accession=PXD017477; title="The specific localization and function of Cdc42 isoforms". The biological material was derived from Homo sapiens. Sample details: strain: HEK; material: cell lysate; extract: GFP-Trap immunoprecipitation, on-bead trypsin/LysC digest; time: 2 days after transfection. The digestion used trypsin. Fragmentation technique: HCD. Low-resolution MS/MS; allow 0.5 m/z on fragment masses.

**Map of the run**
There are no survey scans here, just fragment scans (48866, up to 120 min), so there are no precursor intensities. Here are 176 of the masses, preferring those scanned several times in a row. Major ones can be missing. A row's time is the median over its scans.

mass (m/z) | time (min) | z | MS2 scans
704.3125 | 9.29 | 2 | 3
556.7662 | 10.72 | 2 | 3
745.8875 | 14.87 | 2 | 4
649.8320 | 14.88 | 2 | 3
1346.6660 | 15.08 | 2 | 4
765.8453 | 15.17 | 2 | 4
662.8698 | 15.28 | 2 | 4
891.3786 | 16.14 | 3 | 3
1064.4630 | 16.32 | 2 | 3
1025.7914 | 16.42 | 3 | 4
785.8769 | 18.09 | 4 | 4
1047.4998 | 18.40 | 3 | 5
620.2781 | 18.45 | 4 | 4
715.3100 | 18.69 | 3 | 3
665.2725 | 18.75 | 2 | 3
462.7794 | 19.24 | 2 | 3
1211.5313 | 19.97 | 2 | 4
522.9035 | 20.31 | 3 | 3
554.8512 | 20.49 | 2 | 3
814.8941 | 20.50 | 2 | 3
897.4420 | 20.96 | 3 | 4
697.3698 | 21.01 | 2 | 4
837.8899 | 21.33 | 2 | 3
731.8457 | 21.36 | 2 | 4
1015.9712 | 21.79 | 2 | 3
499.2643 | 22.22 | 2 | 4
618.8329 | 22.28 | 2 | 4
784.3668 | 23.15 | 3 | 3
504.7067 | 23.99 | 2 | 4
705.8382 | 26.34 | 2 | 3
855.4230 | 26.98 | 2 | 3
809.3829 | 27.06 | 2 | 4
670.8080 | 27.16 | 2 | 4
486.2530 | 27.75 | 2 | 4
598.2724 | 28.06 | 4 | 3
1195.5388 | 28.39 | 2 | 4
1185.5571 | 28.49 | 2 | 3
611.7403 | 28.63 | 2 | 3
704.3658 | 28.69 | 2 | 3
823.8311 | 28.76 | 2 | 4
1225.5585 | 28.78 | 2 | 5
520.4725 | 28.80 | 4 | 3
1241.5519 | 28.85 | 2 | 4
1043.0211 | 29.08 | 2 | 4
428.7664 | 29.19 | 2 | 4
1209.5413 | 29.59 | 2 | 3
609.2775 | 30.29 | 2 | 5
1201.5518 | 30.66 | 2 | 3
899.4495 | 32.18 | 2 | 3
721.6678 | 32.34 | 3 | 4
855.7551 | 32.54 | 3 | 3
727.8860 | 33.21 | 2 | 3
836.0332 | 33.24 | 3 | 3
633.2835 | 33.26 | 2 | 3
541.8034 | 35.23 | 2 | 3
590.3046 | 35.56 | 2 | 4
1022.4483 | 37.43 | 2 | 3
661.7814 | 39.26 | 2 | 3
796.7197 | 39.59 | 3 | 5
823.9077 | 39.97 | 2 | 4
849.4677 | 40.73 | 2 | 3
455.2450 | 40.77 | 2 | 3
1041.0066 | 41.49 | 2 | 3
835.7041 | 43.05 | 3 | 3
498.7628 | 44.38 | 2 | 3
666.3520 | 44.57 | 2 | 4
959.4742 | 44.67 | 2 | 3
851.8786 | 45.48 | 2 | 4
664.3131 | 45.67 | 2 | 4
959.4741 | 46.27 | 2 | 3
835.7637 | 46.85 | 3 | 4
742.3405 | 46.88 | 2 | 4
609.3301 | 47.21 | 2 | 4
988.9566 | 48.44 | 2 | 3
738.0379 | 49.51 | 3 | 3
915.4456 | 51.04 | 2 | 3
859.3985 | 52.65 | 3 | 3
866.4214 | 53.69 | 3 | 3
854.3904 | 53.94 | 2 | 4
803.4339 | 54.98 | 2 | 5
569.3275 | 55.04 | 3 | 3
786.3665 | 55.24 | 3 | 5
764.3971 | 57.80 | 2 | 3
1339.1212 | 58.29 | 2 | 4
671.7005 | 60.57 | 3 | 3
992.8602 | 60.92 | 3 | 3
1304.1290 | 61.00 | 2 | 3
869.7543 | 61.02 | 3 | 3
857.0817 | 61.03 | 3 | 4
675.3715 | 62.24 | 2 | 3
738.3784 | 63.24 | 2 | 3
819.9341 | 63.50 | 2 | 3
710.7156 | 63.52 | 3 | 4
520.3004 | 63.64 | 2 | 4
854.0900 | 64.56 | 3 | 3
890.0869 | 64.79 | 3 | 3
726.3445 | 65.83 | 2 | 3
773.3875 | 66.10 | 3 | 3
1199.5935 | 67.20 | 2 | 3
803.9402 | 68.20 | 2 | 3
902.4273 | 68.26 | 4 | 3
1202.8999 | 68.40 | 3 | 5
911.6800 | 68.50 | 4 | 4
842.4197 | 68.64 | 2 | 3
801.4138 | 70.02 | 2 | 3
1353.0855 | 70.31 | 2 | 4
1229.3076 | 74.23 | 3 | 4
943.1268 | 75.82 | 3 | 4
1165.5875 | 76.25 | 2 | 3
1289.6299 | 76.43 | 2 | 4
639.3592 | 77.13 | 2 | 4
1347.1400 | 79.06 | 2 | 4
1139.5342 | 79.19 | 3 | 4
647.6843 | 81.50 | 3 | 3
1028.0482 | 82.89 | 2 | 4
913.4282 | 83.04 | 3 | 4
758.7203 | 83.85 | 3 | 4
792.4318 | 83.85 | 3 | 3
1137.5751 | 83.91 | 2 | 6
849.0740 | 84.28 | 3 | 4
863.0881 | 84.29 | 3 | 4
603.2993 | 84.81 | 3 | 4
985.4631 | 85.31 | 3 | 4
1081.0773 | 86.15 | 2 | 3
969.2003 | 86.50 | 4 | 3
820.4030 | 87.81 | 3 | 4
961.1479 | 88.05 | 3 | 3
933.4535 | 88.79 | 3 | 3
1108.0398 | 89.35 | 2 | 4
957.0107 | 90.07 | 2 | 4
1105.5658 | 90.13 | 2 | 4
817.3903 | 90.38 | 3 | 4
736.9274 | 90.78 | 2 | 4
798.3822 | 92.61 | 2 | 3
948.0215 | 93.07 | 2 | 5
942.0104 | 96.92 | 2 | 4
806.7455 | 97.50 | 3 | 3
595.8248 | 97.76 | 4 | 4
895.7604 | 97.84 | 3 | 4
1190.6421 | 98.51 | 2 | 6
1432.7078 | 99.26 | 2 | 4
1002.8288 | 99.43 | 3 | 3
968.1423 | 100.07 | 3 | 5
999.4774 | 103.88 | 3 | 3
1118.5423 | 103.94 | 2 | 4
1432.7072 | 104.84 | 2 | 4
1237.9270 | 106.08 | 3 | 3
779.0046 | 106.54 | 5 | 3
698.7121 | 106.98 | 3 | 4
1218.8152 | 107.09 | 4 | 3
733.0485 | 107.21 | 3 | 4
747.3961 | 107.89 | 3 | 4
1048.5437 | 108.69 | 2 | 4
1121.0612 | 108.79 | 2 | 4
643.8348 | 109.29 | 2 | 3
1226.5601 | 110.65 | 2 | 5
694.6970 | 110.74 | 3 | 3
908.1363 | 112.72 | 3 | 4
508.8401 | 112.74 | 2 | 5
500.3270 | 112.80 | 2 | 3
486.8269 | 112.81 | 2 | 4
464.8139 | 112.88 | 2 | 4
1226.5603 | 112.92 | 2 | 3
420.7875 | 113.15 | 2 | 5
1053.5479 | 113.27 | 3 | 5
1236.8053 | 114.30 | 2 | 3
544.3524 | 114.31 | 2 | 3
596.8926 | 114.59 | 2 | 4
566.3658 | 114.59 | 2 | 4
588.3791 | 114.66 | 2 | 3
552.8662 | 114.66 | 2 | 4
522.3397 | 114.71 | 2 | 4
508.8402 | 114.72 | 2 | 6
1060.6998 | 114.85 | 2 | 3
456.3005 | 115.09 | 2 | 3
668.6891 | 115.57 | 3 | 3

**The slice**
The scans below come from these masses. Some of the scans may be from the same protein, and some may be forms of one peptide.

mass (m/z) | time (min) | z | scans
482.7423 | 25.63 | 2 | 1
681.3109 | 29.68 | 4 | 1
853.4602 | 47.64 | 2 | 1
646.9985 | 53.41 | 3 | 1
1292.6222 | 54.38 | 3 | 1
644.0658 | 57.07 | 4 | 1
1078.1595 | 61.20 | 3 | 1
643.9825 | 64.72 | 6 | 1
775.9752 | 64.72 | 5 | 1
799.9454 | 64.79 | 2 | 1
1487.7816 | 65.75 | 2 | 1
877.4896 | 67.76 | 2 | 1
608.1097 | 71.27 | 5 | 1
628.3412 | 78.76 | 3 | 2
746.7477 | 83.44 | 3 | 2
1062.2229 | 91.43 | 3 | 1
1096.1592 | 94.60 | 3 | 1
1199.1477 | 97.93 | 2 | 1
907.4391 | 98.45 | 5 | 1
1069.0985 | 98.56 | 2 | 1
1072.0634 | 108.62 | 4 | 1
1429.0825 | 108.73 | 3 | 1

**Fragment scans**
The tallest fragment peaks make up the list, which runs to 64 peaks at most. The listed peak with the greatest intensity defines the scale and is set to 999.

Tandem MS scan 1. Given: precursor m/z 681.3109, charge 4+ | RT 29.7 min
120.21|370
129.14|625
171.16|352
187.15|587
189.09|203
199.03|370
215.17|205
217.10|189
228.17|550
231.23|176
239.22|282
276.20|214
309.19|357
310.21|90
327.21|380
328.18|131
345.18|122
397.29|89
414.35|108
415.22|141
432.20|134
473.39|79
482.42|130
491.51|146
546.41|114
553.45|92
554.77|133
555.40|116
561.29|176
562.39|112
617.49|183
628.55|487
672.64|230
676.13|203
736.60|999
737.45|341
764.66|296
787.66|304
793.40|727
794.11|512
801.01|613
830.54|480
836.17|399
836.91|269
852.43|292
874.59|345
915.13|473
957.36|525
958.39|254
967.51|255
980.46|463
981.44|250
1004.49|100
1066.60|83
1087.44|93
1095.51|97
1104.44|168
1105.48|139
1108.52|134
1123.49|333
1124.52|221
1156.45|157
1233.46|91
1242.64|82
Peak annotations:
  129.14 y1-H2O
  276.20 y2
  672.64 y13++
  736.60 y14++
  794.11 y8
  801.01 y15++
  1087.44 b20++
  1104.44 b10-H2O
  1105.48 b10-H2O iso1
  1233.46 y23++ or b11-H2O
Shortlist:
* EKLCYVALDSEQEM[+15.9949]AMAASSSSVEK (prob. 0.45)
* EKLCYVALDSEQEMAM[+15.9949]AASSSSVEK (prob. 0.45)
* anything else (prob. 0.10)

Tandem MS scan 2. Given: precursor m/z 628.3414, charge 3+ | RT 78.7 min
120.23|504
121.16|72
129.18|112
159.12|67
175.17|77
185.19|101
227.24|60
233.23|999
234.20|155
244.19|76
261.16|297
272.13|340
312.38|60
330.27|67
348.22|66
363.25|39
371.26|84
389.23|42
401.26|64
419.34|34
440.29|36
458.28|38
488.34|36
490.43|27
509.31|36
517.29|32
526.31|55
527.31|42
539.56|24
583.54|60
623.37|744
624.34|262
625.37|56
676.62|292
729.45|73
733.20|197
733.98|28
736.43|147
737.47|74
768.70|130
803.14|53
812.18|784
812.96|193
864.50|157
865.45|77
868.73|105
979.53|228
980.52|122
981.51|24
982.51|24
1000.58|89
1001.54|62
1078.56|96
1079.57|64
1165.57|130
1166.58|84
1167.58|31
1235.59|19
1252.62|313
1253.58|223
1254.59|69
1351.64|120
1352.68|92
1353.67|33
Peak annotations:
  120.23 imm. F
  175.17 y1
  233.23 a2
  261.16 b2
  312.38 y5++
  330.27 b3-H2O
  348.22 b3
  363.25 y3
  401.26 b4-H2O
  419.34 b4
  490.43 y8++
  509.31 y4-NH3
  526.31 y4
  583.54 y10++
  623.37 y5
  624.34 y5 iso1
  676.62 y12++
  733.20 y13++
  736.43 y6
  737.47 y6 iso1
  768.70 y14++
  812.18 y15++
  864.50 y7
  865.45 y7 iso1
  868.73 y16++
  979.53 y8
  980.52 y8 iso1
  1078.56 y9
  1079.57 y9 iso1
  1165.57 y10
  1166.58 y10 iso1
  1235.59 y11-NH3
  1252.62 y11
  1253.58 y11 iso1
  1351.64 y12
  1352.68 y12 iso1
Shortlist:
* FLSAIVSSVDKIPYGMR (prob. 0.99)

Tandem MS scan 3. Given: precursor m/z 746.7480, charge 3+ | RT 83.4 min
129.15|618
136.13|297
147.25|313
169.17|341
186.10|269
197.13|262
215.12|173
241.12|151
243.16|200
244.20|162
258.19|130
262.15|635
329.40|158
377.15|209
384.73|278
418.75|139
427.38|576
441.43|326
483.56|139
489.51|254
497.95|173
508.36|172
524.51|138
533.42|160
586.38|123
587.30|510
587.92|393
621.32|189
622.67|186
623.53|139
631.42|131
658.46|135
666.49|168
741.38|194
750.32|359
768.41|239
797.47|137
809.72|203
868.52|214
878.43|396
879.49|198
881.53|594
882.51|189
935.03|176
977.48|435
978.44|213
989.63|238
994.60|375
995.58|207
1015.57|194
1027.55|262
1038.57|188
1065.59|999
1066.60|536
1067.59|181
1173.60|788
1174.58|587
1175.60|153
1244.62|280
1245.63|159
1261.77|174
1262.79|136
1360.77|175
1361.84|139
Peak annotations:
  129.15 y1-H2O
  147.25 y1
  186.10 b2
  262.15 y2
  377.15 y3
  384.73 b7++
  441.43 b8++
  497.95 b9++
  524.51 b10-H2O++
  533.42 b10++
  587.30 y10++
  621.32 y5
  631.42 b12++
  750.32 y6
  768.41 b7
  809.72 b15++
  878.43 y7
  879.49 y7 iso1
  881.53 b8
  882.51 b8 iso1
  935.03 y16++
  977.48 y8
  978.44 y8 iso1
  994.60 b9
  995.58 b9 iso1
  1027.55 y18++
  1065.59 b10
  1066.60 b10 iso1
  1173.60 y10
  1174.58 y10 iso1
  1244.62 y11
  1245.63 y11 iso1
  1261.77 b12
  1262.79 b12 iso1
  1360.77 b13
  1361.84 b13 iso1
Shortlist:
* GQNALRQILAPVVKEIMDDK (prob. 0.99)

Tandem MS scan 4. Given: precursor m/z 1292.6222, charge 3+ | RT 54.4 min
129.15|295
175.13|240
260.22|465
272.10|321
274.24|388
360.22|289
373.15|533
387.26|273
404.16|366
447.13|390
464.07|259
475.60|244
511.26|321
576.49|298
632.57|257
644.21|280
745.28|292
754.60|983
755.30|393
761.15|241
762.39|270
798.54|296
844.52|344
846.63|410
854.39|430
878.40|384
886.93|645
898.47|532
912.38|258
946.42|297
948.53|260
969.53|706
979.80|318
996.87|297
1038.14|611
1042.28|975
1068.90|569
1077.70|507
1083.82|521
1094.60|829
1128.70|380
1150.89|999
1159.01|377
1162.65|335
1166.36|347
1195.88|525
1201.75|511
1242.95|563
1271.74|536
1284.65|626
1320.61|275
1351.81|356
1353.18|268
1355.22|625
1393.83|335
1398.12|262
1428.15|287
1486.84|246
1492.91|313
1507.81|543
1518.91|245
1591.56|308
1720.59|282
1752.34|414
Peak annotations:
  175.13 y1
  274.24 b2
  373.15 b3
  387.26 y3-NH3
  404.16 y3
  632.57 y5
  745.28 b6-NH3
  754.60 y13++
  761.15 y6
  762.39 b6
  798.54 y21-H2O+++
  898.47 y7
  912.38 y16++
  969.53 y8
  1042.28 y18++
  1162.65 y20++
  1492.91 y27++
  1507.81 y13
  1752.34 y31++
Shortlist:
* SWVNQM(ox)ESQTGEASKLPYDVTPEQALAHEEVKTR isolated at M+1 (prob. 0.70)
* SWVN(deam)QM(ox)ESQTGEASKLPYDVTPEQALAHEEVKTR (prob. 0.10)
* SWVNQM(ox)ESQ(deam)TGEASKLPYDVTPEQALAHEEVKTR (prob. 0.05)
* anything else (prob. 0.15)

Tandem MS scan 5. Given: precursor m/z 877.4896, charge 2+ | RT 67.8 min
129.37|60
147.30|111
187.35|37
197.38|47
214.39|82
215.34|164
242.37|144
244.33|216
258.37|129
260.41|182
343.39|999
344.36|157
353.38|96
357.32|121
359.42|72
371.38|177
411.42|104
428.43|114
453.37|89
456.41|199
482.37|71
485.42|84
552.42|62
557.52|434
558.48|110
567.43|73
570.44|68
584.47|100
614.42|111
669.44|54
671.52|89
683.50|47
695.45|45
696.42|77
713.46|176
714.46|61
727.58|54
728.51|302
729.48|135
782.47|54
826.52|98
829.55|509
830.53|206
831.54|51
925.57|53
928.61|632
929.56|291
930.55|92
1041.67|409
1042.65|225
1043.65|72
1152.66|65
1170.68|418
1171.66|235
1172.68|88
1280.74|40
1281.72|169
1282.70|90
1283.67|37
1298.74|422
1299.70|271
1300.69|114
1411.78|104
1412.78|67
Peak annotations:
  129.37 y1-H2O
  147.30 y1
  187.35 a2
  197.38 b2-H2O
  215.34 b2
  242.37 y2-H2O
  260.41 y2
  343.39 b3
  359.42 y3
  428.43 a4
  456.41 b4
  557.52 y5
  558.48 y5 iso1
  567.43 b5-NH3
  584.47 b5
  671.52 y6
  695.45 b6-H2O
  696.42 b6-NH3
  713.46 b6
  714.46 b6 iso1
  728.51 y7
  729.48 y7 iso1
  826.52 b7
  829.55 y8
  830.53 y8 iso1
  925.57 b8
  928.61 y9
  929.56 y9 iso1
  1041.67 y10
  1042.65 y10 iso1
  1152.66 y11-H2O
  1170.68 y11
  1171.66 y11 iso1
  1280.74 y12-H2O
  1281.72 y12-NH3
  1282.70 y12-NH3 iso1
  1298.74 y12
  1299.70 y12 iso1
  1411.78 y13
  1412.78 y13 iso1
Shortlist:
* VDQIQEIVTGNPTVIK (prob. 0.99)

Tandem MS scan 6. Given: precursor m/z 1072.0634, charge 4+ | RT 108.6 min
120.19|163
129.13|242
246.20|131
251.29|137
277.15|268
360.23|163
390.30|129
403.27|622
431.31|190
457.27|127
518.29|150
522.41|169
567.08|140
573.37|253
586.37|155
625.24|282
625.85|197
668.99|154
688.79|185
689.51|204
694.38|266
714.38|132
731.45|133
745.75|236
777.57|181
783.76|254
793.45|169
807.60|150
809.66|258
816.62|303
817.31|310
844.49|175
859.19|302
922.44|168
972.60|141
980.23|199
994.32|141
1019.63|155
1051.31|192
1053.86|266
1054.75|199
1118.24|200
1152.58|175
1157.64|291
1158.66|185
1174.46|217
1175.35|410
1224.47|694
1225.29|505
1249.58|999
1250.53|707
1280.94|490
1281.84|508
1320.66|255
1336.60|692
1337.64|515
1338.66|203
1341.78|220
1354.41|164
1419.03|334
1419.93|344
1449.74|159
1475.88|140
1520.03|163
Peak annotations:
  120.19 imm. F
  129.13 y1-H2O
  246.20 y2
  251.29 b2
  522.41 y4
  567.08 b10++
  625.24 y11++
  668.99 y12++
  688.79 b12++
  694.38 y6
  745.75 b13++ or b19+++
  777.57 b7
  783.76 b20+++
  793.45 y7
  809.66 b14++
  816.62 b21+++
  859.19 b15++
  922.44 y8
  980.23 b17++
  1019.63 b9
  1051.31 y9
  1053.86 b18++
  1152.58 y10
  1174.46 b20++
  1224.47 b21++
  1249.58 y11
  1250.53 y11 iso1
  1280.94 b22++
  1336.60 y12
  1337.64 y12 iso1
  1354.41 b23++
  1419.03 b24++
  1449.74 y13
Shortlist:
* LHEKGVLLEIEDLQVNQFKNVIFEISPTEEVGDFEVK (prob. 0.99)

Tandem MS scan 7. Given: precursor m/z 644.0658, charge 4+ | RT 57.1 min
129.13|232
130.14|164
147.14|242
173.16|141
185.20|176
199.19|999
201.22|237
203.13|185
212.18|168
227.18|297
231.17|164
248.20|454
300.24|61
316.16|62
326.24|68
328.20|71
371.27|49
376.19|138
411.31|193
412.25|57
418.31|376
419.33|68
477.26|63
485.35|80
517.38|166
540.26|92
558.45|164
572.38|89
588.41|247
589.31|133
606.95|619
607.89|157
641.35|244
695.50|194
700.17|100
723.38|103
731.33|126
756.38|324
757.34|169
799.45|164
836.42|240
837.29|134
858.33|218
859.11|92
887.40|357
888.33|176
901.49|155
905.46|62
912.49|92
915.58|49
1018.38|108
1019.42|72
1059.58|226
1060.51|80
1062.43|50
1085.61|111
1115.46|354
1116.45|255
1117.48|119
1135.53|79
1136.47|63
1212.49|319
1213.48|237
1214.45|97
Peak annotations:
  129.13 y1-H2O
  147.14 y1
  173.16 y3++
  185.20 b2
  227.18 y2-NH3
  328.20 y3-NH3
  572.38 y5
  756.38 y13++
  858.33 b15++
  1059.58 y9
  1060.51 y9 iso1
  1062.43 b9
  1115.46 b19++
Shortlist:
* LAEFEDELDHTVDSLTWNLTPK (prob. 0.90)

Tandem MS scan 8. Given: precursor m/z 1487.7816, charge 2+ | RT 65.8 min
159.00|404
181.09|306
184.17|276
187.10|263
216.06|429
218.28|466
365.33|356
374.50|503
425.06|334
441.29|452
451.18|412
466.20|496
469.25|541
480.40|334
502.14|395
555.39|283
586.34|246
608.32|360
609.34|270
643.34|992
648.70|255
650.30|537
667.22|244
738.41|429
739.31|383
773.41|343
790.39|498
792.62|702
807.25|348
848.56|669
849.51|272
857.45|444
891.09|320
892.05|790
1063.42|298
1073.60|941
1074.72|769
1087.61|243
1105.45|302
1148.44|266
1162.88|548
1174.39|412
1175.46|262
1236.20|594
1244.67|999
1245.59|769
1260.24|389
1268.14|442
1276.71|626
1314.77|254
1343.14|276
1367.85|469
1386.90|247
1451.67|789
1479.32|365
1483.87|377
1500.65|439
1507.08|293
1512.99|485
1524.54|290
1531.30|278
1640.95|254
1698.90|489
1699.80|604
Peak annotations:
  159.00 b2
  218.28 y2
  365.33 y3
  466.20 y4
  469.25 b5-H2O
  650.30 y6
  667.22 b7-H2O
  738.41 b8-H2O
  848.56 y8
  849.51 y8 iso1
  1073.60 y10
  1074.72 y10 iso1
  1244.67 y25++
  1276.71 b13
  1698.90 y17
  1699.80 y17 iso1
Shortlist:
* GTQSLPTASASKFPSSGPVTPQPTALTFAK (prob. 0.90)

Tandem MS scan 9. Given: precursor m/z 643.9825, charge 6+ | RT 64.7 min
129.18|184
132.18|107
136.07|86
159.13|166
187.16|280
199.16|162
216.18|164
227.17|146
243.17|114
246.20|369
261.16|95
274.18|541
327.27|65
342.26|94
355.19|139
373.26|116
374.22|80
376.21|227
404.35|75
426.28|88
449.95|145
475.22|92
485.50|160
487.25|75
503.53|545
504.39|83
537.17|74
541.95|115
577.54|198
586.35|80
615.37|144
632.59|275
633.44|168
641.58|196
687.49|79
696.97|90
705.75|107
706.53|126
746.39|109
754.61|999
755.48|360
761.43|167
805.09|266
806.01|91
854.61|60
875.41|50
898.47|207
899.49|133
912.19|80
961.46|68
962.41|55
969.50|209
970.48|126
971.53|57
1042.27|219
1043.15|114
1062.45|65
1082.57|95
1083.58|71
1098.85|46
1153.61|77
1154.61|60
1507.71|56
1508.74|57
Peak annotations:
  136.07 imm. Y
  159.13 imm. W
  187.16 b3++
  246.20 a2
  274.18 b2
  355.19 b3-H2O
  373.26 b3
  404.35 y3
  449.95 y7++
  485.50 y8++ or y4-H2O
  487.25 b4
  503.53 y4
  504.39 y4 iso1
  541.95 y9++
  577.54 y10++
  615.37 b5
  632.59 y5
  746.39 b6
  754.61 y13++
  761.43 y6
  805.09 y14++
  854.61 y15++
  875.41 b7
  898.47 y7
  899.49 y7 iso1
  912.19 y16++
  969.50 y8
  970.48 y8 iso1
  1042.27 y18++
  1062.45 a9
  1082.57 y9
  1083.58 y9 iso1
  1098.85 y19++
  1153.61 y10
  1154.61 y10 iso1
Shortlist:
* SWVNQMESQTGEASKLPYDVTPEQALAHEEVKTR (prob. 0.99)

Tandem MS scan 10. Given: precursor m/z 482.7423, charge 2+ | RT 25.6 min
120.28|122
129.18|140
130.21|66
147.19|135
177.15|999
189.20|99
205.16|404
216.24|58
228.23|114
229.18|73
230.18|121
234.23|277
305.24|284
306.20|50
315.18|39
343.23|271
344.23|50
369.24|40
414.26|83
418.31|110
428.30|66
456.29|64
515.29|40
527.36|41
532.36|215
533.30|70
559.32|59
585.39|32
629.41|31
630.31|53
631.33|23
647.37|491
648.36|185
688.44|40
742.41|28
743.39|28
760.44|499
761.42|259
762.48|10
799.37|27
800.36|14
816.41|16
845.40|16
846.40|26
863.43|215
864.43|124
Peak annotations:
  129.18 y1-H2O
  147.19 y1
  177.15 a2
  205.16 b2
  216.24 y2-H2O
  234.23 y2
  305.24 y3
  315.18 y6-H2O++
  418.31 y4
  515.29 y5-NH3
  532.36 y5
  533.30 y5 iso1
  629.41 y6-H2O
  630.31 y6-NH3
  631.33 y6-NH3 iso1
  647.37 y6
  648.36 y6 iso1
  742.41 y7-H2O
  760.44 y7
  761.42 y7 iso1
  845.40 y8-H2O
  846.40 y8-NH3
  863.43 y8
  864.43 y8 iso1
Shortlist:
* TCLDNLASK (prob. 0.90)

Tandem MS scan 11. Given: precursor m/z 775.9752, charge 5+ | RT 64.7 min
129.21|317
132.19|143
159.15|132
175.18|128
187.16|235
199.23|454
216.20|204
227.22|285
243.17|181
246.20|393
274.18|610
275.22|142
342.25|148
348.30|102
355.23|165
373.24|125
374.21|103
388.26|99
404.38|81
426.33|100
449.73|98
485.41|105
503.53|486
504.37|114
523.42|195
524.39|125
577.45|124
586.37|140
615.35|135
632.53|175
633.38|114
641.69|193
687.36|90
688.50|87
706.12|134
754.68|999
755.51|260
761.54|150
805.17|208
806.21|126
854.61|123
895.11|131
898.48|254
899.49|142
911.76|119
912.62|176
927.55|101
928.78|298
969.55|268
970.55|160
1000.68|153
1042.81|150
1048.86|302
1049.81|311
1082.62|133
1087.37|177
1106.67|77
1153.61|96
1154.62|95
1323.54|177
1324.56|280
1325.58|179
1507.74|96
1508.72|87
Compared with scan 9, the neutral mass is about 16.99 Da heavier. The peaks in common include scan 9's y5, y6, y7, y8, y9, y10, y10++ and y16++.
Peak annotations:
  159.15 imm. W
  175.18 y1
  246.20 a2
  274.18 b2
  355.23 b3-H2O
  373.24 b3
  404.38 y3
  485.41 y4-H2O or y8++
  503.53 y4
  504.37 y4 iso1
  577.45 y10++
  615.35 b5
  632.53 y5
  761.54 y6
  898.48 y7
  899.49 y7 iso1
  912.62 y16++
  969.55 y8
  970.55 y8 iso1
  1042.81 y18++
  1082.62 y9
  1106.67 b9
  1153.61 y10
Shortlist:
* SWVNQM(ox)ESQTGEASKLPYDVTPEQ(deam)ALAHEEVKTR (prob. 0.55)
* SWVNQM(ox)ESQTGEASKLPYDVTPEQALAHEEVKTR isolated at M+1 (prob. 0.20)
* SWVNQM(ox)ESQ(deam)TGEASKLPYDVTPEQALAHEEVKTR (prob. 0.10)
* anything else (prob. 0.15)

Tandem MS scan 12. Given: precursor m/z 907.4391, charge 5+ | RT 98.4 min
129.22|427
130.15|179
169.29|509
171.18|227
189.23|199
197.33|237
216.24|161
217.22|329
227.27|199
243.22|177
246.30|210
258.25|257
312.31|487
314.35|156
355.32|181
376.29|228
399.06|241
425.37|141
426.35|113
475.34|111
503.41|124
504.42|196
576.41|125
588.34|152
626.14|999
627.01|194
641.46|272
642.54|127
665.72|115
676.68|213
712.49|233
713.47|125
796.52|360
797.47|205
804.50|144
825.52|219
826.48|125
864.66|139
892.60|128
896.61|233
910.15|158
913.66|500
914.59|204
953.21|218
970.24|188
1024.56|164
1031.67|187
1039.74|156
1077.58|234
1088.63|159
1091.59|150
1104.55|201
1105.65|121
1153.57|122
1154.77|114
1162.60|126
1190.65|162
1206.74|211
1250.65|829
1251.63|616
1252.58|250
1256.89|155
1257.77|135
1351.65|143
Peak annotations:
  129.22 y1-H2O
  189.23 a2
  217.22 b2
  246.30 y2
  314.35 b3
  504.42 y4
  626.14 y11++
  641.46 y5 or b6
  676.68 y12++
  712.49 y6
  713.47 y6 iso1
  804.50 b7
  825.52 y7
  826.48 y7 iso1
  896.61 y8
  910.15 y25+++
  913.66 y16++
  953.21 y26+++
  970.24 y17++
  1024.56 y9
  1077.58 y29+++ or y19++
  1153.57 y10
  1190.65 b21++
  1250.65 y11
  1251.63 y11 iso1
  1256.89 y23++
Shortlist:
* TDPVDIYKSWVNQMESQTGEASKLPYDVTPEQALAHEEVK (prob. 0.99)

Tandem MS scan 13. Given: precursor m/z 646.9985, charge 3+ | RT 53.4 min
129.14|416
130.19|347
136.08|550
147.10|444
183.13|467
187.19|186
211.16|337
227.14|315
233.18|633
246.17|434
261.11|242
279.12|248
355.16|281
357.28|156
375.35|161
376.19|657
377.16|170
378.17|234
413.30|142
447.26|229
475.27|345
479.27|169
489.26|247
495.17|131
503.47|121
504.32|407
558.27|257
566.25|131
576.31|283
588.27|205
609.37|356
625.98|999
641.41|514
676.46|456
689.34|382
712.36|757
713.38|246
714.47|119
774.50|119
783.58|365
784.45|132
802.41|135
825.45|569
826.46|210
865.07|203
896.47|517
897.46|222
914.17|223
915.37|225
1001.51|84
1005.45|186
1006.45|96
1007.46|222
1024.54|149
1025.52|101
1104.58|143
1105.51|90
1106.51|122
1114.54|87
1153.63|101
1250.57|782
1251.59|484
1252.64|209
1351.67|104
Relative to scan 12, this peptide measures about 2594.19 Da lighter. Shared peaks include scan 12's y6, y7, y8, y9, y10, y11, y11++ and y12++.
Peak annotations:
  129.14 y1-H2O
  136.08 imm. Y
  147.10 y1
  183.13 a2
  211.16 b2
  246.17 y2
  375.35 y3
  413.30 y7++
  489.26 b4
  504.32 y4
  558.27 b10++
  588.27 b5
  609.37 y16+++
  625.98 y11++
  641.41 y5
  676.46 y12++
  689.34 b6
  712.36 y6
  713.38 y6 iso1
  783.58 y14++
  825.45 y7
  826.46 y7 iso1
  865.07 y15++
  896.47 y8
  897.46 y8 iso1
  915.37 b8
  1024.54 y9
  1114.54 b10
  1153.63 y10
  1250.57 y11
  1251.59 y11 iso1
  1351.67 y12
Shortlist:
* LPYDVTPEQALAHEEVK (prob. 0.99)

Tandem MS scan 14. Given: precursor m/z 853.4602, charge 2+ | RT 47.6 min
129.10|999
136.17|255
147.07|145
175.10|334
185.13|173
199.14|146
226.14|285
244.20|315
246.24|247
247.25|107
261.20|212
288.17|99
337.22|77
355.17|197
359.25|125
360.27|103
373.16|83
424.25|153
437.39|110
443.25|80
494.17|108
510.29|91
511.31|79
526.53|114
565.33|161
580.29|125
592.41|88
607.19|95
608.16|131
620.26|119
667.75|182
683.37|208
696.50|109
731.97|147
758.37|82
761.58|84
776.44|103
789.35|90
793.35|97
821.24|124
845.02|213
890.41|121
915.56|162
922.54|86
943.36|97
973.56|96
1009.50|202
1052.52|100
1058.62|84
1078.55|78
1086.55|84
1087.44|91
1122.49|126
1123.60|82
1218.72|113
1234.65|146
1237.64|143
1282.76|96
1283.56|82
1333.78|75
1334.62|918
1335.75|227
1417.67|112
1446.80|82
Peak annotations:
  129.10 y1-H2O
  136.17 imm. Y
  147.07 y1
  185.13 b2
  244.20 a3
  261.20 y2
  355.17 b4-H2O
  373.16 b4
  424.25 y3
  620.26 y5
  761.58 y13++
  973.56 b9
  1086.55 b10
  1218.72 y10
  1282.76 b12
  1283.56 b12 iso1
  1333.78 y11
  1417.67 y12-NH3 or a13
Shortlist:
* ALSTDSIERLPVYNK (prob. 0.99)

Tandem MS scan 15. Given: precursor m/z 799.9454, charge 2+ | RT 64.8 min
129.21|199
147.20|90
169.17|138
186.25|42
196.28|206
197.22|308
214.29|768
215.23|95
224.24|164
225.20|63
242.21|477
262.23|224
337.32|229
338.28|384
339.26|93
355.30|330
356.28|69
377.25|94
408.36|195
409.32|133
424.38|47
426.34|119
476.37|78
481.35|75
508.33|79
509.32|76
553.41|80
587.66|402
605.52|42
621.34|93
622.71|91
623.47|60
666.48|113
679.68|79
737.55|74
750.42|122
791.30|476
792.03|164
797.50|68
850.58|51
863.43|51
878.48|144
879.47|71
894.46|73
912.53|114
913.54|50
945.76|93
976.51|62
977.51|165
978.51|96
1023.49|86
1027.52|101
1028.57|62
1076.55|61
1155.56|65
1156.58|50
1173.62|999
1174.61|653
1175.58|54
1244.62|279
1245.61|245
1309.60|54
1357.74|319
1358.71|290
Against scan 3, this peptide measures about 639.35 Da lighter. The peaks in common include that scan's y3, y5, y6, y7, y8, y10, y10++ and y11. Shifted by that mass: that scan's b8 to 242.21 (b2 here), b9 to 355.30 (b3 here), b10 to 426.34 (b4 here).
Peak annotations:
  129.21 y1-H2O
  147.20 y1
  214.29 a2
  224.24 b2-H2O
  242.21 b2
  262.23 y2
  337.32 b3-H2O
  338.28 b3-NH3
  355.30 b3
  356.28 b3 iso1
  377.25 y3
  408.36 b4-H2O
  426.34 b4
  508.33 y4
  587.66 y10++
  605.52 b6-NH3
  621.34 y5
  679.68 y12++
  750.42 y6
  791.30 p-H2O++
  878.48 y7
  879.47 y7 iso1
  977.51 y8
  978.51 y8 iso1
  1076.55 y9
  1155.56 y10-H2O
  1173.62 y10
  1174.61 y10 iso1
  1244.62 y11
  1245.61 y11 iso1
  1357.74 y12
  1358.71 y12 iso1
Shortlist:
* QILAPVVKEIMDDK (prob. 0.99)

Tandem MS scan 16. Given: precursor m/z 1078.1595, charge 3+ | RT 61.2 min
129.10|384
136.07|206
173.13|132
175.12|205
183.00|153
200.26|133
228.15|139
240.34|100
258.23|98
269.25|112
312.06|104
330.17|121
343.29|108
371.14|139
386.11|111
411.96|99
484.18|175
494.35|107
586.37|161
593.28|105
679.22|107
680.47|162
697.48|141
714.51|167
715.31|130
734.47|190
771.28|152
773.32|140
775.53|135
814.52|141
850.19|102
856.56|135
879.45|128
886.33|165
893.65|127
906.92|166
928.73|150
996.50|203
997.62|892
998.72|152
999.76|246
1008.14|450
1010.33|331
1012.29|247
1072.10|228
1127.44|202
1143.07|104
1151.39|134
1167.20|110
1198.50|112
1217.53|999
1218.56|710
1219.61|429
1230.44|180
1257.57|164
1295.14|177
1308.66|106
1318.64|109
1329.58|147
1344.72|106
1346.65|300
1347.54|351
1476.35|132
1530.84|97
Peak annotations:
  175.12 y1
  386.11 b7++
  679.22 b13++
  734.47 y6
  771.28 b7
  773.32 y14++
  879.45 b17++
  886.33 b8
  1008.14 b19++
  1010.33 b10-H2O or y28+++
  1072.10 p-H2O+++
  1127.44 b11
  1217.53 y11
  1218.56 y11 iso1
  1329.58 y12-NH3 or a13
  1346.65 y12
  1347.54 b26-H2O++
Shortlist:
* SDEPARDDAAVETAEEAKEPAEADITELCR isolated at M+1 (prob. 0.90)

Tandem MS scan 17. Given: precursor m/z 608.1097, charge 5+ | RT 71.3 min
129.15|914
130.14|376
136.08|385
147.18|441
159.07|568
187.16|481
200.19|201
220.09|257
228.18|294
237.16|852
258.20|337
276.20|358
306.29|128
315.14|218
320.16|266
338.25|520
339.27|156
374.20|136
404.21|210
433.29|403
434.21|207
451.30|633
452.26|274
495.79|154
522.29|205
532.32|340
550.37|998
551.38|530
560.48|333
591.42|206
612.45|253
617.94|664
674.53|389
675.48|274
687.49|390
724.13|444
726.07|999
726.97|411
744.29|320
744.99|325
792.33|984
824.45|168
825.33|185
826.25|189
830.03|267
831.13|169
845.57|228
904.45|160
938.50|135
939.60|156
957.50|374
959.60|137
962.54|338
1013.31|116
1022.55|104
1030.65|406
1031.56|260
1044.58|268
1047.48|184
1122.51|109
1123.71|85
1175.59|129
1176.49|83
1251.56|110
Peak annotations:
  129.15 y1-H2O
  147.18 y1
  237.16 b2
  276.20 y2
  320.16 b3-H2O
  338.25 b3
  404.21 y3
  433.29 b4-H2O
  451.30 b4
  495.79 y8++
  532.32 b5-H2O
  550.37 b5
  560.48 y14+++ or y9++
  617.94 y10++
  674.53 y11++
  687.49 y17+++
  726.07 y12++
  744.29 b13++
  792.33 y20+++
  830.03 y21+++
  845.57 b15++
  904.45 y15++
  959.60 b17++ or b9-H2O
  1030.65 y17++
Shortlist:
* VHTIVISVQHDEEVCLDEMRDALKEK (prob. 0.90)

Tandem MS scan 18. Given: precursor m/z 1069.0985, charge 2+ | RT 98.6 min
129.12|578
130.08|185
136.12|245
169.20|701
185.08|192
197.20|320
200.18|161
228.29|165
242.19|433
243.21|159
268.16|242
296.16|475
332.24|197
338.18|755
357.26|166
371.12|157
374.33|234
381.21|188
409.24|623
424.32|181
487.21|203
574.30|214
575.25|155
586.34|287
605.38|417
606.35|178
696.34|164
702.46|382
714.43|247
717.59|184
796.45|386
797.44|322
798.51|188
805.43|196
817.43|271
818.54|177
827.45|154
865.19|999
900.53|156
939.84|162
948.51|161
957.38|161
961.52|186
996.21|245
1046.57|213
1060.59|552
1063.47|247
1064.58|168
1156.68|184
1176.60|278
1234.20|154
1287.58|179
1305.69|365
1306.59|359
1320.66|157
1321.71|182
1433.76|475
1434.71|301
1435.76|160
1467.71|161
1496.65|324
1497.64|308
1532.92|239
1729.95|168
Peak annotations:
  129.12 y1-H2O
  197.20 a2
  242.19 y2-H2O
  338.18 b3
  357.26 y3-NH3
  374.33 y3
  381.21 a4
  409.24 b4
  487.21 y4
  574.30 y5
  605.38 b6
  606.35 b6 iso1
  702.46 y6
  717.59 y12++
  817.43 y7
  818.54 y7 iso1
  865.19 y15++
  900.53 y16++
  957.38 y17++
  961.52 b9
  996.21 b18++
  1046.57 y9-NH3 or a10
  1063.47 y9
  1064.58 y9 iso1
  1176.60 y10
  1287.58 y11-H2O
  1305.69 y11
  1306.59 y11 iso1
  1320.66 b12
  1433.76 y12
  1434.71 y12 iso1
  1435.76 b13
  1532.92 y13
Shortlist:
* (pyro)-QILAPVVKEIMDDKSLNIK (prob. 0.99)

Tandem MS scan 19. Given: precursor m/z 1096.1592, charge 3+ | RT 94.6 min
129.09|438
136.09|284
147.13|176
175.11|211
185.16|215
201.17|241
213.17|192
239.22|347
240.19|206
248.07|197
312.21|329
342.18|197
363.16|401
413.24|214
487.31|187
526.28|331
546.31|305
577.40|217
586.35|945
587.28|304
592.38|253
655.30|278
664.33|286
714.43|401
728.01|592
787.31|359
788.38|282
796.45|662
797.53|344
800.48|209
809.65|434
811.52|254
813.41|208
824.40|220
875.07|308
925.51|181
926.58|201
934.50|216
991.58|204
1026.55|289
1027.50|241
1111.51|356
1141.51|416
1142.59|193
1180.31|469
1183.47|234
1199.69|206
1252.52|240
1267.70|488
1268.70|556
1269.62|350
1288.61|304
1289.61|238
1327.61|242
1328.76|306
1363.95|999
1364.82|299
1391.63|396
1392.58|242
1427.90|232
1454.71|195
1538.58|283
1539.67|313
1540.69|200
Peak annotations:
  129.09 y1-H2O
  136.09 imm. Y
  147.13 y1
  363.16 y3
  487.31 b5
  577.40 y5
  592.38 b11++
  664.33 y6
  728.01 b14++
  800.48 b15-H2O++
  809.65 b15++
  811.52 y7
  824.40 b8
  875.07 b16++
  925.51 a9
  1026.55 y9
  1027.50 y9 iso1
  1141.51 y10
  1142.59 y10 iso1
  1183.47 b11
  1288.61 y11
  1289.61 y11 iso1
  1391.63 y12
  1392.58 y12 iso1
  1454.71 b14
  1538.58 y13
  1539.67 y13 iso1
Shortlist:
* KSDGVHTVETEVGDYMFCFDNTFSTISEK (prob. 0.90)

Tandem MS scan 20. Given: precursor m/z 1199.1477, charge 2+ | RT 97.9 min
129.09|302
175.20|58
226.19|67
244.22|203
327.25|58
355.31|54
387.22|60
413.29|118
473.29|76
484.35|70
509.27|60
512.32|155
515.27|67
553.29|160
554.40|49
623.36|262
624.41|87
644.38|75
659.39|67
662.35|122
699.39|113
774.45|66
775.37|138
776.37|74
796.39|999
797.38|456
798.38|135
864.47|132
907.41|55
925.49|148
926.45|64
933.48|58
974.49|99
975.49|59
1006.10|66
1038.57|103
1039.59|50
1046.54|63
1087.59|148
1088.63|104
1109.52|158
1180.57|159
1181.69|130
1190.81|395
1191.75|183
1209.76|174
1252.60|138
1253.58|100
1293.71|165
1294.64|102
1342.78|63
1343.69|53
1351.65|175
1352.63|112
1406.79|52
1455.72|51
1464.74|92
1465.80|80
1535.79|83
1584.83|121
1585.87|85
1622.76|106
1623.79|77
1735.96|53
Against scan 2, this peptide measures about 514.28 Da heavier. Shared peaks include that scan's y1, y5, y7, y11 and y12. Shifted by that mass: that scan's b2 to 775.37 (b7 here), b4 to 933.48 (b9 here).
Peak annotations:
  175.20 y1
  244.22 a3
  387.22 b4
  509.27 y4-NH3
  515.27 b5
  623.36 y5
  624.41 y5 iso1
  644.38 b6-H2O
  662.35 b6
  775.37 b7
  776.37 b7 iso1
  864.47 y7
  933.48 b9
  1006.10 y18++
  1046.54 b10
  1252.60 y11
  1253.58 y11 iso1
  1351.65 y12
  1352.63 y12 iso1
  1464.74 y13
  1465.80 y13 iso1
  1535.79 y14
  1622.76 y15
  1623.79 y15 iso1
  1735.96 y16
Shortlist:
* AVTDKFLSAIVSSVDKIPYGMR (prob. 0.99)

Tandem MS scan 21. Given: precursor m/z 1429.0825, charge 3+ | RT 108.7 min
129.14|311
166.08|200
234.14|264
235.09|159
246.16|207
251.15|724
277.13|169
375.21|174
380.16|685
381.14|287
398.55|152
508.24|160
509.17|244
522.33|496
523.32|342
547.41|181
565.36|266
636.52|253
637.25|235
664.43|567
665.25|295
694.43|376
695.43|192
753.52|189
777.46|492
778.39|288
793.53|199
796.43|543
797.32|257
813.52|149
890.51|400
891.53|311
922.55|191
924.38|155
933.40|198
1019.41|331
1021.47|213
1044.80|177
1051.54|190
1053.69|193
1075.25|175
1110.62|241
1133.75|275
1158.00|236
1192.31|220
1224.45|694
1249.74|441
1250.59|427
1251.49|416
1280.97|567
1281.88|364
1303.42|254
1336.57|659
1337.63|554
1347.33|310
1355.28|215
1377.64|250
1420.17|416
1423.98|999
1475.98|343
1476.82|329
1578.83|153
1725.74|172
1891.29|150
The same neutral mass as scan 6, in a different charge state and at about the same time. Recurring here: scan 6's y2, y4, y6, y7, y8, y9, y11 and y12.
Peak annotations:
  129.14 y1-H2O
  234.14 b2-NH3
  246.16 y2
  251.15 b2
  375.21 y3
  380.16 b3
  508.24 b4
  522.33 y4
  565.36 b5
  637.25 y5
  664.43 b6
  665.25 b6 iso1
  694.43 y6
  695.43 y6 iso1
  777.46 b7
  778.39 b7 iso1
  793.53 y7
  890.51 b8
  922.55 y8
  1044.80 b18-H2O++
  1051.54 y9
  1053.69 b18++
  1224.45 b21++
  1249.74 y11
  1250.59 y11 iso1
  1280.97 b22++
  1336.57 y12
  1337.63 y12 iso1
  1347.33 b35+++
  1578.83 y14
  1725.74 y15
Shortlist:
* LHEKGVLLEIEDLQVNQFKNVIFEISPTEEVGDFEVK (prob. 0.99)

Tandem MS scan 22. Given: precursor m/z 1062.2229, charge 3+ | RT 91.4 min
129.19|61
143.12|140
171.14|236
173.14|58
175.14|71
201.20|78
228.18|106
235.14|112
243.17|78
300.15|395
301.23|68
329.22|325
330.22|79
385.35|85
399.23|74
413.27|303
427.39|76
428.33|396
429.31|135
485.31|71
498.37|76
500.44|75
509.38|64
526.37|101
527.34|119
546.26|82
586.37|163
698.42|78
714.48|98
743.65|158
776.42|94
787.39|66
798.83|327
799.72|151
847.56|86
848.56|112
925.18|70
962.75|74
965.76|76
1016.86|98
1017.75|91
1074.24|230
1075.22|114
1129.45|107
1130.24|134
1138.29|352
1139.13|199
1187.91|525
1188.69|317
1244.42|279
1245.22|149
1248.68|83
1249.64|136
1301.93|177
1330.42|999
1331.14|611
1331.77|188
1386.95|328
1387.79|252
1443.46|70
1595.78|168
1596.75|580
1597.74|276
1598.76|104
Peak annotations:
  143.12 a2
  171.14 b2
  175.14 y1
  201.20 y3++
  300.15 b3
  385.35 a4
  413.27 b4
  498.37 a5
  500.44 y4
  526.37 b5
  698.42 b7
  743.65 y12++
  925.18 y24+++
  962.75 y25+++
  965.76 y16++
  1016.86 y17++
  1074.24 y18++
  1138.29 y19++
  1187.91 y20++
  1244.42 y21++
  1301.93 y22++
  1330.42 y23++
  1386.95 y24++
  1443.46 y25++
Shortlist:
* AVELLGDIVQNCSLEDSQIEKERDVILR (prob. 0.90)

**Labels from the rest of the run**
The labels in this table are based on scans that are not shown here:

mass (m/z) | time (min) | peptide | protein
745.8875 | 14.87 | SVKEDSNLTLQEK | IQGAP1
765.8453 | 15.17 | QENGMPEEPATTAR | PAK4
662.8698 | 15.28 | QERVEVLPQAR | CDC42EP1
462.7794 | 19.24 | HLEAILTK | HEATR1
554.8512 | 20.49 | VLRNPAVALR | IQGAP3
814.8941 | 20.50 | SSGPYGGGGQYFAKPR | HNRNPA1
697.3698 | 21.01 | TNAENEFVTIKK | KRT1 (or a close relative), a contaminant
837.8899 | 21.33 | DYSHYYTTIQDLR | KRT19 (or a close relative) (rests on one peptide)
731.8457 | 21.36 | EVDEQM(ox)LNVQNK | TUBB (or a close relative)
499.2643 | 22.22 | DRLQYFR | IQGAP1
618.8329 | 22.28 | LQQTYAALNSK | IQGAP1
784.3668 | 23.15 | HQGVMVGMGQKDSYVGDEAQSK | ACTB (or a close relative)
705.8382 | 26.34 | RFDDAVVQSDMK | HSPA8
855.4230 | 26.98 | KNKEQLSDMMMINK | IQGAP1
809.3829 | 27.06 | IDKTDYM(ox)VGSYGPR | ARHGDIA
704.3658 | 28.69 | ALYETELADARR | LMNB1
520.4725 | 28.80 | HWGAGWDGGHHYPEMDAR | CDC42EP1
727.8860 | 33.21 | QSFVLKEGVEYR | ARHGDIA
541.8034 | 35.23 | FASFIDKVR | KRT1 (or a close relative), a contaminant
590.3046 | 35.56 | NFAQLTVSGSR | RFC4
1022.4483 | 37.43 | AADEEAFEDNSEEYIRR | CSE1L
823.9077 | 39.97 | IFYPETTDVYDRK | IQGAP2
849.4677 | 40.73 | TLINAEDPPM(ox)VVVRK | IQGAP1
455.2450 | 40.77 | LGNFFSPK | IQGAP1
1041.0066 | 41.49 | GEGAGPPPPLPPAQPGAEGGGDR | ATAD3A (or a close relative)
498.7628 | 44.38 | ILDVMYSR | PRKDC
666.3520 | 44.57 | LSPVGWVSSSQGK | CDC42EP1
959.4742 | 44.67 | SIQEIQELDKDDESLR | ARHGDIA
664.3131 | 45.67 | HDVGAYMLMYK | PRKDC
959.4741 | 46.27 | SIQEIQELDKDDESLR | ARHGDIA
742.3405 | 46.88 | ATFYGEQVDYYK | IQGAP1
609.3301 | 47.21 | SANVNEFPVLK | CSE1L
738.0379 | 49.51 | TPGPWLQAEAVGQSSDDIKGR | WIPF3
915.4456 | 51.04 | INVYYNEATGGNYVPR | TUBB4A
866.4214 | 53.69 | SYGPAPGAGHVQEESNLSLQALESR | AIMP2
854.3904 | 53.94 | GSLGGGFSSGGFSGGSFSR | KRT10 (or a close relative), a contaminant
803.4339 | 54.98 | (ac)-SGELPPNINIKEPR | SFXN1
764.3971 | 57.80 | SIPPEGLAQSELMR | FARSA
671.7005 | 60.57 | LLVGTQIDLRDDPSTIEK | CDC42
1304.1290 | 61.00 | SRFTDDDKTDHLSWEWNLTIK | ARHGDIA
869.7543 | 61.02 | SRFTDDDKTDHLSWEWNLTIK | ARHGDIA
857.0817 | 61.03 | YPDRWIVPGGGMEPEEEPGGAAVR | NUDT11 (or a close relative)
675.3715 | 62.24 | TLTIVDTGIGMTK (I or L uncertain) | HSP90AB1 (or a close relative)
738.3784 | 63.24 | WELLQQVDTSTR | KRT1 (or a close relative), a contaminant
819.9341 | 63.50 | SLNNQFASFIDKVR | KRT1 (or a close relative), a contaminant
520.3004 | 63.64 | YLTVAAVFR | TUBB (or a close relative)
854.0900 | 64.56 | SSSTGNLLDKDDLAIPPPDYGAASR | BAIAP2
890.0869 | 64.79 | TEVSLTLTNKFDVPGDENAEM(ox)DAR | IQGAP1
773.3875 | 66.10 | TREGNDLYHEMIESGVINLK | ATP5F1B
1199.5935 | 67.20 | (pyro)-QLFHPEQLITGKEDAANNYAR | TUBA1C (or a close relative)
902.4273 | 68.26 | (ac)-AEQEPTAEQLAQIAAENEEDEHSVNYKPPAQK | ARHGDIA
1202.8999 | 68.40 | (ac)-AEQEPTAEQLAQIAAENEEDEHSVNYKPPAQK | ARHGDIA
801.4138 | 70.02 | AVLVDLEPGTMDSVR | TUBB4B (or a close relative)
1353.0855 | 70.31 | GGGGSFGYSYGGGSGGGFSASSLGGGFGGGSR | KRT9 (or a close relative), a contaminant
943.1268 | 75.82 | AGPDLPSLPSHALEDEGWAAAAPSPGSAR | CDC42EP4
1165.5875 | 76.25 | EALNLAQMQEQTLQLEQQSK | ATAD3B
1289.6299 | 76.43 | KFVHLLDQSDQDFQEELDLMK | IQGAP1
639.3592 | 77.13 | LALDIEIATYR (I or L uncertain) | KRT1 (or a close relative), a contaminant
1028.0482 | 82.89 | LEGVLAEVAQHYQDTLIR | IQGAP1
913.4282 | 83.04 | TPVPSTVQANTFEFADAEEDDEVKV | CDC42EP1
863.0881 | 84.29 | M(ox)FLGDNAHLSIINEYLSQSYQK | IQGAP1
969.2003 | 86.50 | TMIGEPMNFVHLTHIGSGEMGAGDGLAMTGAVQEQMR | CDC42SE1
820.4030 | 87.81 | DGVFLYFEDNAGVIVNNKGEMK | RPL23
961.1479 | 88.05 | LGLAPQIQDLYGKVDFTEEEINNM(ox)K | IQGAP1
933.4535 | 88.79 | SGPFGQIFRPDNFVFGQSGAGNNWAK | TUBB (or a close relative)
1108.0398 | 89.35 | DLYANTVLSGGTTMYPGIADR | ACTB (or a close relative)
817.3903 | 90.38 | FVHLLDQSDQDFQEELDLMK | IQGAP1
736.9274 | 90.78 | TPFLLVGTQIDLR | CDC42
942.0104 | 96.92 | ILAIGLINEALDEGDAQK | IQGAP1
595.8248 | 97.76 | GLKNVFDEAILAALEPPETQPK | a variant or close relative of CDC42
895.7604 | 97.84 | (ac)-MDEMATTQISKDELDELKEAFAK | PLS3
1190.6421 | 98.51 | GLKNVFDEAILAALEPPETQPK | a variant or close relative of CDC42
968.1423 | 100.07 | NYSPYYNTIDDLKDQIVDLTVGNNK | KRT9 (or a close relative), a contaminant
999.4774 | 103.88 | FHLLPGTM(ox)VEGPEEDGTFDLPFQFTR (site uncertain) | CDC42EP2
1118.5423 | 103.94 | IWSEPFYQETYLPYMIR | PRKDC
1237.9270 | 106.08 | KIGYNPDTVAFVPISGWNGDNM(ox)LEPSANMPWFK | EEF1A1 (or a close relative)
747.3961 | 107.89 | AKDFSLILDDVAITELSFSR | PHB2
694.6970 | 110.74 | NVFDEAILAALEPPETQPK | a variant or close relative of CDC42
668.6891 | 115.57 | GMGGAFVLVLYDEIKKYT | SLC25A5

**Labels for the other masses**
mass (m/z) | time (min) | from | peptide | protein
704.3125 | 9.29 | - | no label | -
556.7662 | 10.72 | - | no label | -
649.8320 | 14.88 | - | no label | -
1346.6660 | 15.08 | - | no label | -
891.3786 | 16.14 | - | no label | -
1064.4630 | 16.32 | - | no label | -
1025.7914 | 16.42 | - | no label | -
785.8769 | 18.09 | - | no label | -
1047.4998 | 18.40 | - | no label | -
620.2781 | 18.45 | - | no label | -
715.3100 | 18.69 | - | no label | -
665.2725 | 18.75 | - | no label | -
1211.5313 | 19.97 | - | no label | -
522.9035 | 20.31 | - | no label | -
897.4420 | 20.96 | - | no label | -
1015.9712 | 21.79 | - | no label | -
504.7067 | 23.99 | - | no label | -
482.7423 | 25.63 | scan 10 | TCLDNLASK | IQGAP1
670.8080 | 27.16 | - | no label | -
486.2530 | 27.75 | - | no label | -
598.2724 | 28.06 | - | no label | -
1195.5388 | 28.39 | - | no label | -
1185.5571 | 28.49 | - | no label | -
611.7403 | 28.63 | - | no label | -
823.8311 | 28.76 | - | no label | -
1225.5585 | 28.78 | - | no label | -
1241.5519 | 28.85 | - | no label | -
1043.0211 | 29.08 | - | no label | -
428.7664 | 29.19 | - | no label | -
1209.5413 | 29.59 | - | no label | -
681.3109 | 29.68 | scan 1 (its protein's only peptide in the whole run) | EKLCYVALDSEQEM[+15.9949]AMAASSSSVEK (site uncertain) | POTEKP (rests on one peptide)
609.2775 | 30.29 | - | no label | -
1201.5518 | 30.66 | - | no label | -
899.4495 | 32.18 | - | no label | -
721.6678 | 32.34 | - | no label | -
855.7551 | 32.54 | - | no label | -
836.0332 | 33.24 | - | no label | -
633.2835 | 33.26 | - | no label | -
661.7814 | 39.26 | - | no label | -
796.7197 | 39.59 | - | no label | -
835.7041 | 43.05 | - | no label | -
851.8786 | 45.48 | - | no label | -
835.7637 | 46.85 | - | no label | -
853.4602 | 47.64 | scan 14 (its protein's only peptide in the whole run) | ALSTDSIERLPVYNK | PDK1 (rests on one peptide)
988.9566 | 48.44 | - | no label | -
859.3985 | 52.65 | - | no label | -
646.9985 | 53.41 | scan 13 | LPYDVTPEQALAHEEVK | IQGAP1
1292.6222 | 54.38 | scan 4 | SWVNQM(ox)ESQTGEASKLPYDVTPEQALAHEEVKTR isolated at M+1 (uncertain) | IQGAP1
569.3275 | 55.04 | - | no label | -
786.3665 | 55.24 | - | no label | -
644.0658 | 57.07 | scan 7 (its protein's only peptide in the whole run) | LAEFEDELDHTVDSLTWNLTPK | DLEC1 (rests on one peptide)
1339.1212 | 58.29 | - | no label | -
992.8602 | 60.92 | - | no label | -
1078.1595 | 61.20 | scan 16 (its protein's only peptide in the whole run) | SDEPARDDAAVETAEEAKEPAEADITELCR isolated at M+1 | BLOC1S2 (rests on one peptide)
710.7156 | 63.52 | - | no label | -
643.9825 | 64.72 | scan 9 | SWVNQMESQTGEASKLPYDVTPEQALAHEEVKTR | IQGAP1
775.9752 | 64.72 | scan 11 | SWVNQM(ox)ESQTGEASKLPYDVTPEQ(deam)ALAHEEVKTR (modification uncertain) | IQGAP1
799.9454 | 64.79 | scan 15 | QILAPVVKEIMDDK | IQGAP1
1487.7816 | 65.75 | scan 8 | GTQSLPTASASKFPSSGPVTPQPTALTFAK | AUP1
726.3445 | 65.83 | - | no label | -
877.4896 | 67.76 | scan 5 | VDQIQEIVTGNPTVIK | IQGAP1
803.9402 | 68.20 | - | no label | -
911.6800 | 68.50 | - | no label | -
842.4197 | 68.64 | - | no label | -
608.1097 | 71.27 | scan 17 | VHTIVISVQHDEEVCLDEMRDALKEK | MAT2A
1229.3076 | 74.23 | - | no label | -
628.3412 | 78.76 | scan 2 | FLSAIVSSVDKIPYGMR | IQGAP1
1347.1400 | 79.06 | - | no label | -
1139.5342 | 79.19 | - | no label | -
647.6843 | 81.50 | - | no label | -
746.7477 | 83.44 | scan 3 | GQNALRQILAPVVKEIMDDK | IQGAP1
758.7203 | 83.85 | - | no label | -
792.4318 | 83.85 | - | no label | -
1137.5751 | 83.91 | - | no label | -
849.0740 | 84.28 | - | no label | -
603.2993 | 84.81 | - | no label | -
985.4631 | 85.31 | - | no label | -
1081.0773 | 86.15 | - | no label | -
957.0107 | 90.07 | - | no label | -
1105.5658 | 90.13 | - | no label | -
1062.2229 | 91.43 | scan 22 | AVELLGDIVQNCSLEDSQIEKERDVILR | UQCRC1
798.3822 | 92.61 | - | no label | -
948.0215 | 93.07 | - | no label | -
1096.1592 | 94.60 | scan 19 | KSDGVHTVETEVGDYMFCFDNTFSTISEK | TMED5
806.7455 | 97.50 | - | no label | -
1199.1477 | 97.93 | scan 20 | AVTDKFLSAIVSSVDKIPYGMR | IQGAP1
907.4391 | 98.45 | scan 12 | TDPVDIYKSWVNQMESQTGEASKLPYDVTPEQALAHEEVK | IQGAP1
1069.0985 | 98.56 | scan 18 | (pyro)-QILAPVVKEIMDDKSLNIK | IQGAP1
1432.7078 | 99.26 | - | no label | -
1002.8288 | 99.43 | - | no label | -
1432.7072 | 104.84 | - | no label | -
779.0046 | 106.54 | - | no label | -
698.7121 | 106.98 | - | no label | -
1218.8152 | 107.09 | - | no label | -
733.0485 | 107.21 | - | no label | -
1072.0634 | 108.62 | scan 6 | LHEKGVLLEIEDLQVNQFKNVIFEISPTEEVGDFEVK | IQGAP1
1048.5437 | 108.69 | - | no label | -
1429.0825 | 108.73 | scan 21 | LHEKGVLLEIEDLQVNQFKNVIFEISPTEEVGDFEVK | IQGAP1
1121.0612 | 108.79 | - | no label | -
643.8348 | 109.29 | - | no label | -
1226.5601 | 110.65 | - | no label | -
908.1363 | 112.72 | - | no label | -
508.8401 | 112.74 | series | likely an ethoxylated polymer, in a series 44.026 Da apart in neutral mass | -
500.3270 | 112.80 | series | likely an ethoxylated polymer, in a series 44.026 Da apart in neutral mass | -
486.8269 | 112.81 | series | likely an ethoxylated polymer, in a series 44.026 Da apart in neutral mass | -
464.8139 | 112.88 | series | likely an ethoxylated polymer, in a series 44.026 Da apart in neutral mass | -
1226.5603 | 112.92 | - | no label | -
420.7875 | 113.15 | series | likely an ethoxylated polymer, in a series 44.026 Da apart in neutral mass | -
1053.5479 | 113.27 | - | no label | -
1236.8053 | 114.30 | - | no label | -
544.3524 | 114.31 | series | likely an ethoxylated polymer, in a series 44.026 Da apart in neutral mass | -
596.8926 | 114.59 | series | likely an ethoxylated polymer, in a series 44.026 Da apart in neutral mass | -
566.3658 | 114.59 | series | likely an ethoxylated polymer, in a series 44.026 Da apart in neutral mass | -
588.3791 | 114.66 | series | likely an ethoxylated polymer, in a series 44.026 Da apart in neutral mass | -
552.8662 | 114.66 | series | likely an ethoxylated polymer, in a series 44.026 Da apart in neutral mass | -
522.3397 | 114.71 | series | likely an ethoxylated polymer, in a series 44.026 Da apart in neutral mass | -
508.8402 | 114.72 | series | likely an ethoxylated polymer, in a series 44.026 Da apart in neutral mass | -
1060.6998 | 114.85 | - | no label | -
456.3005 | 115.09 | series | likely an ethoxylated polymer, in a series 44.026 Da apart in neutral mass | -

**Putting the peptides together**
- Scans 2, 3, 4, 5, 6, 9, 10, 11, 12, 13, 15, 18, 20 and 21: 11 peptides of Ras GTPase-activating-like protein IQGAP1 (IQGAP1, P46940). These scans cover residues 1038-1053, 1064-1130, 1140-1161, 1533-1541 and 1568-1604 of its 1657 residues.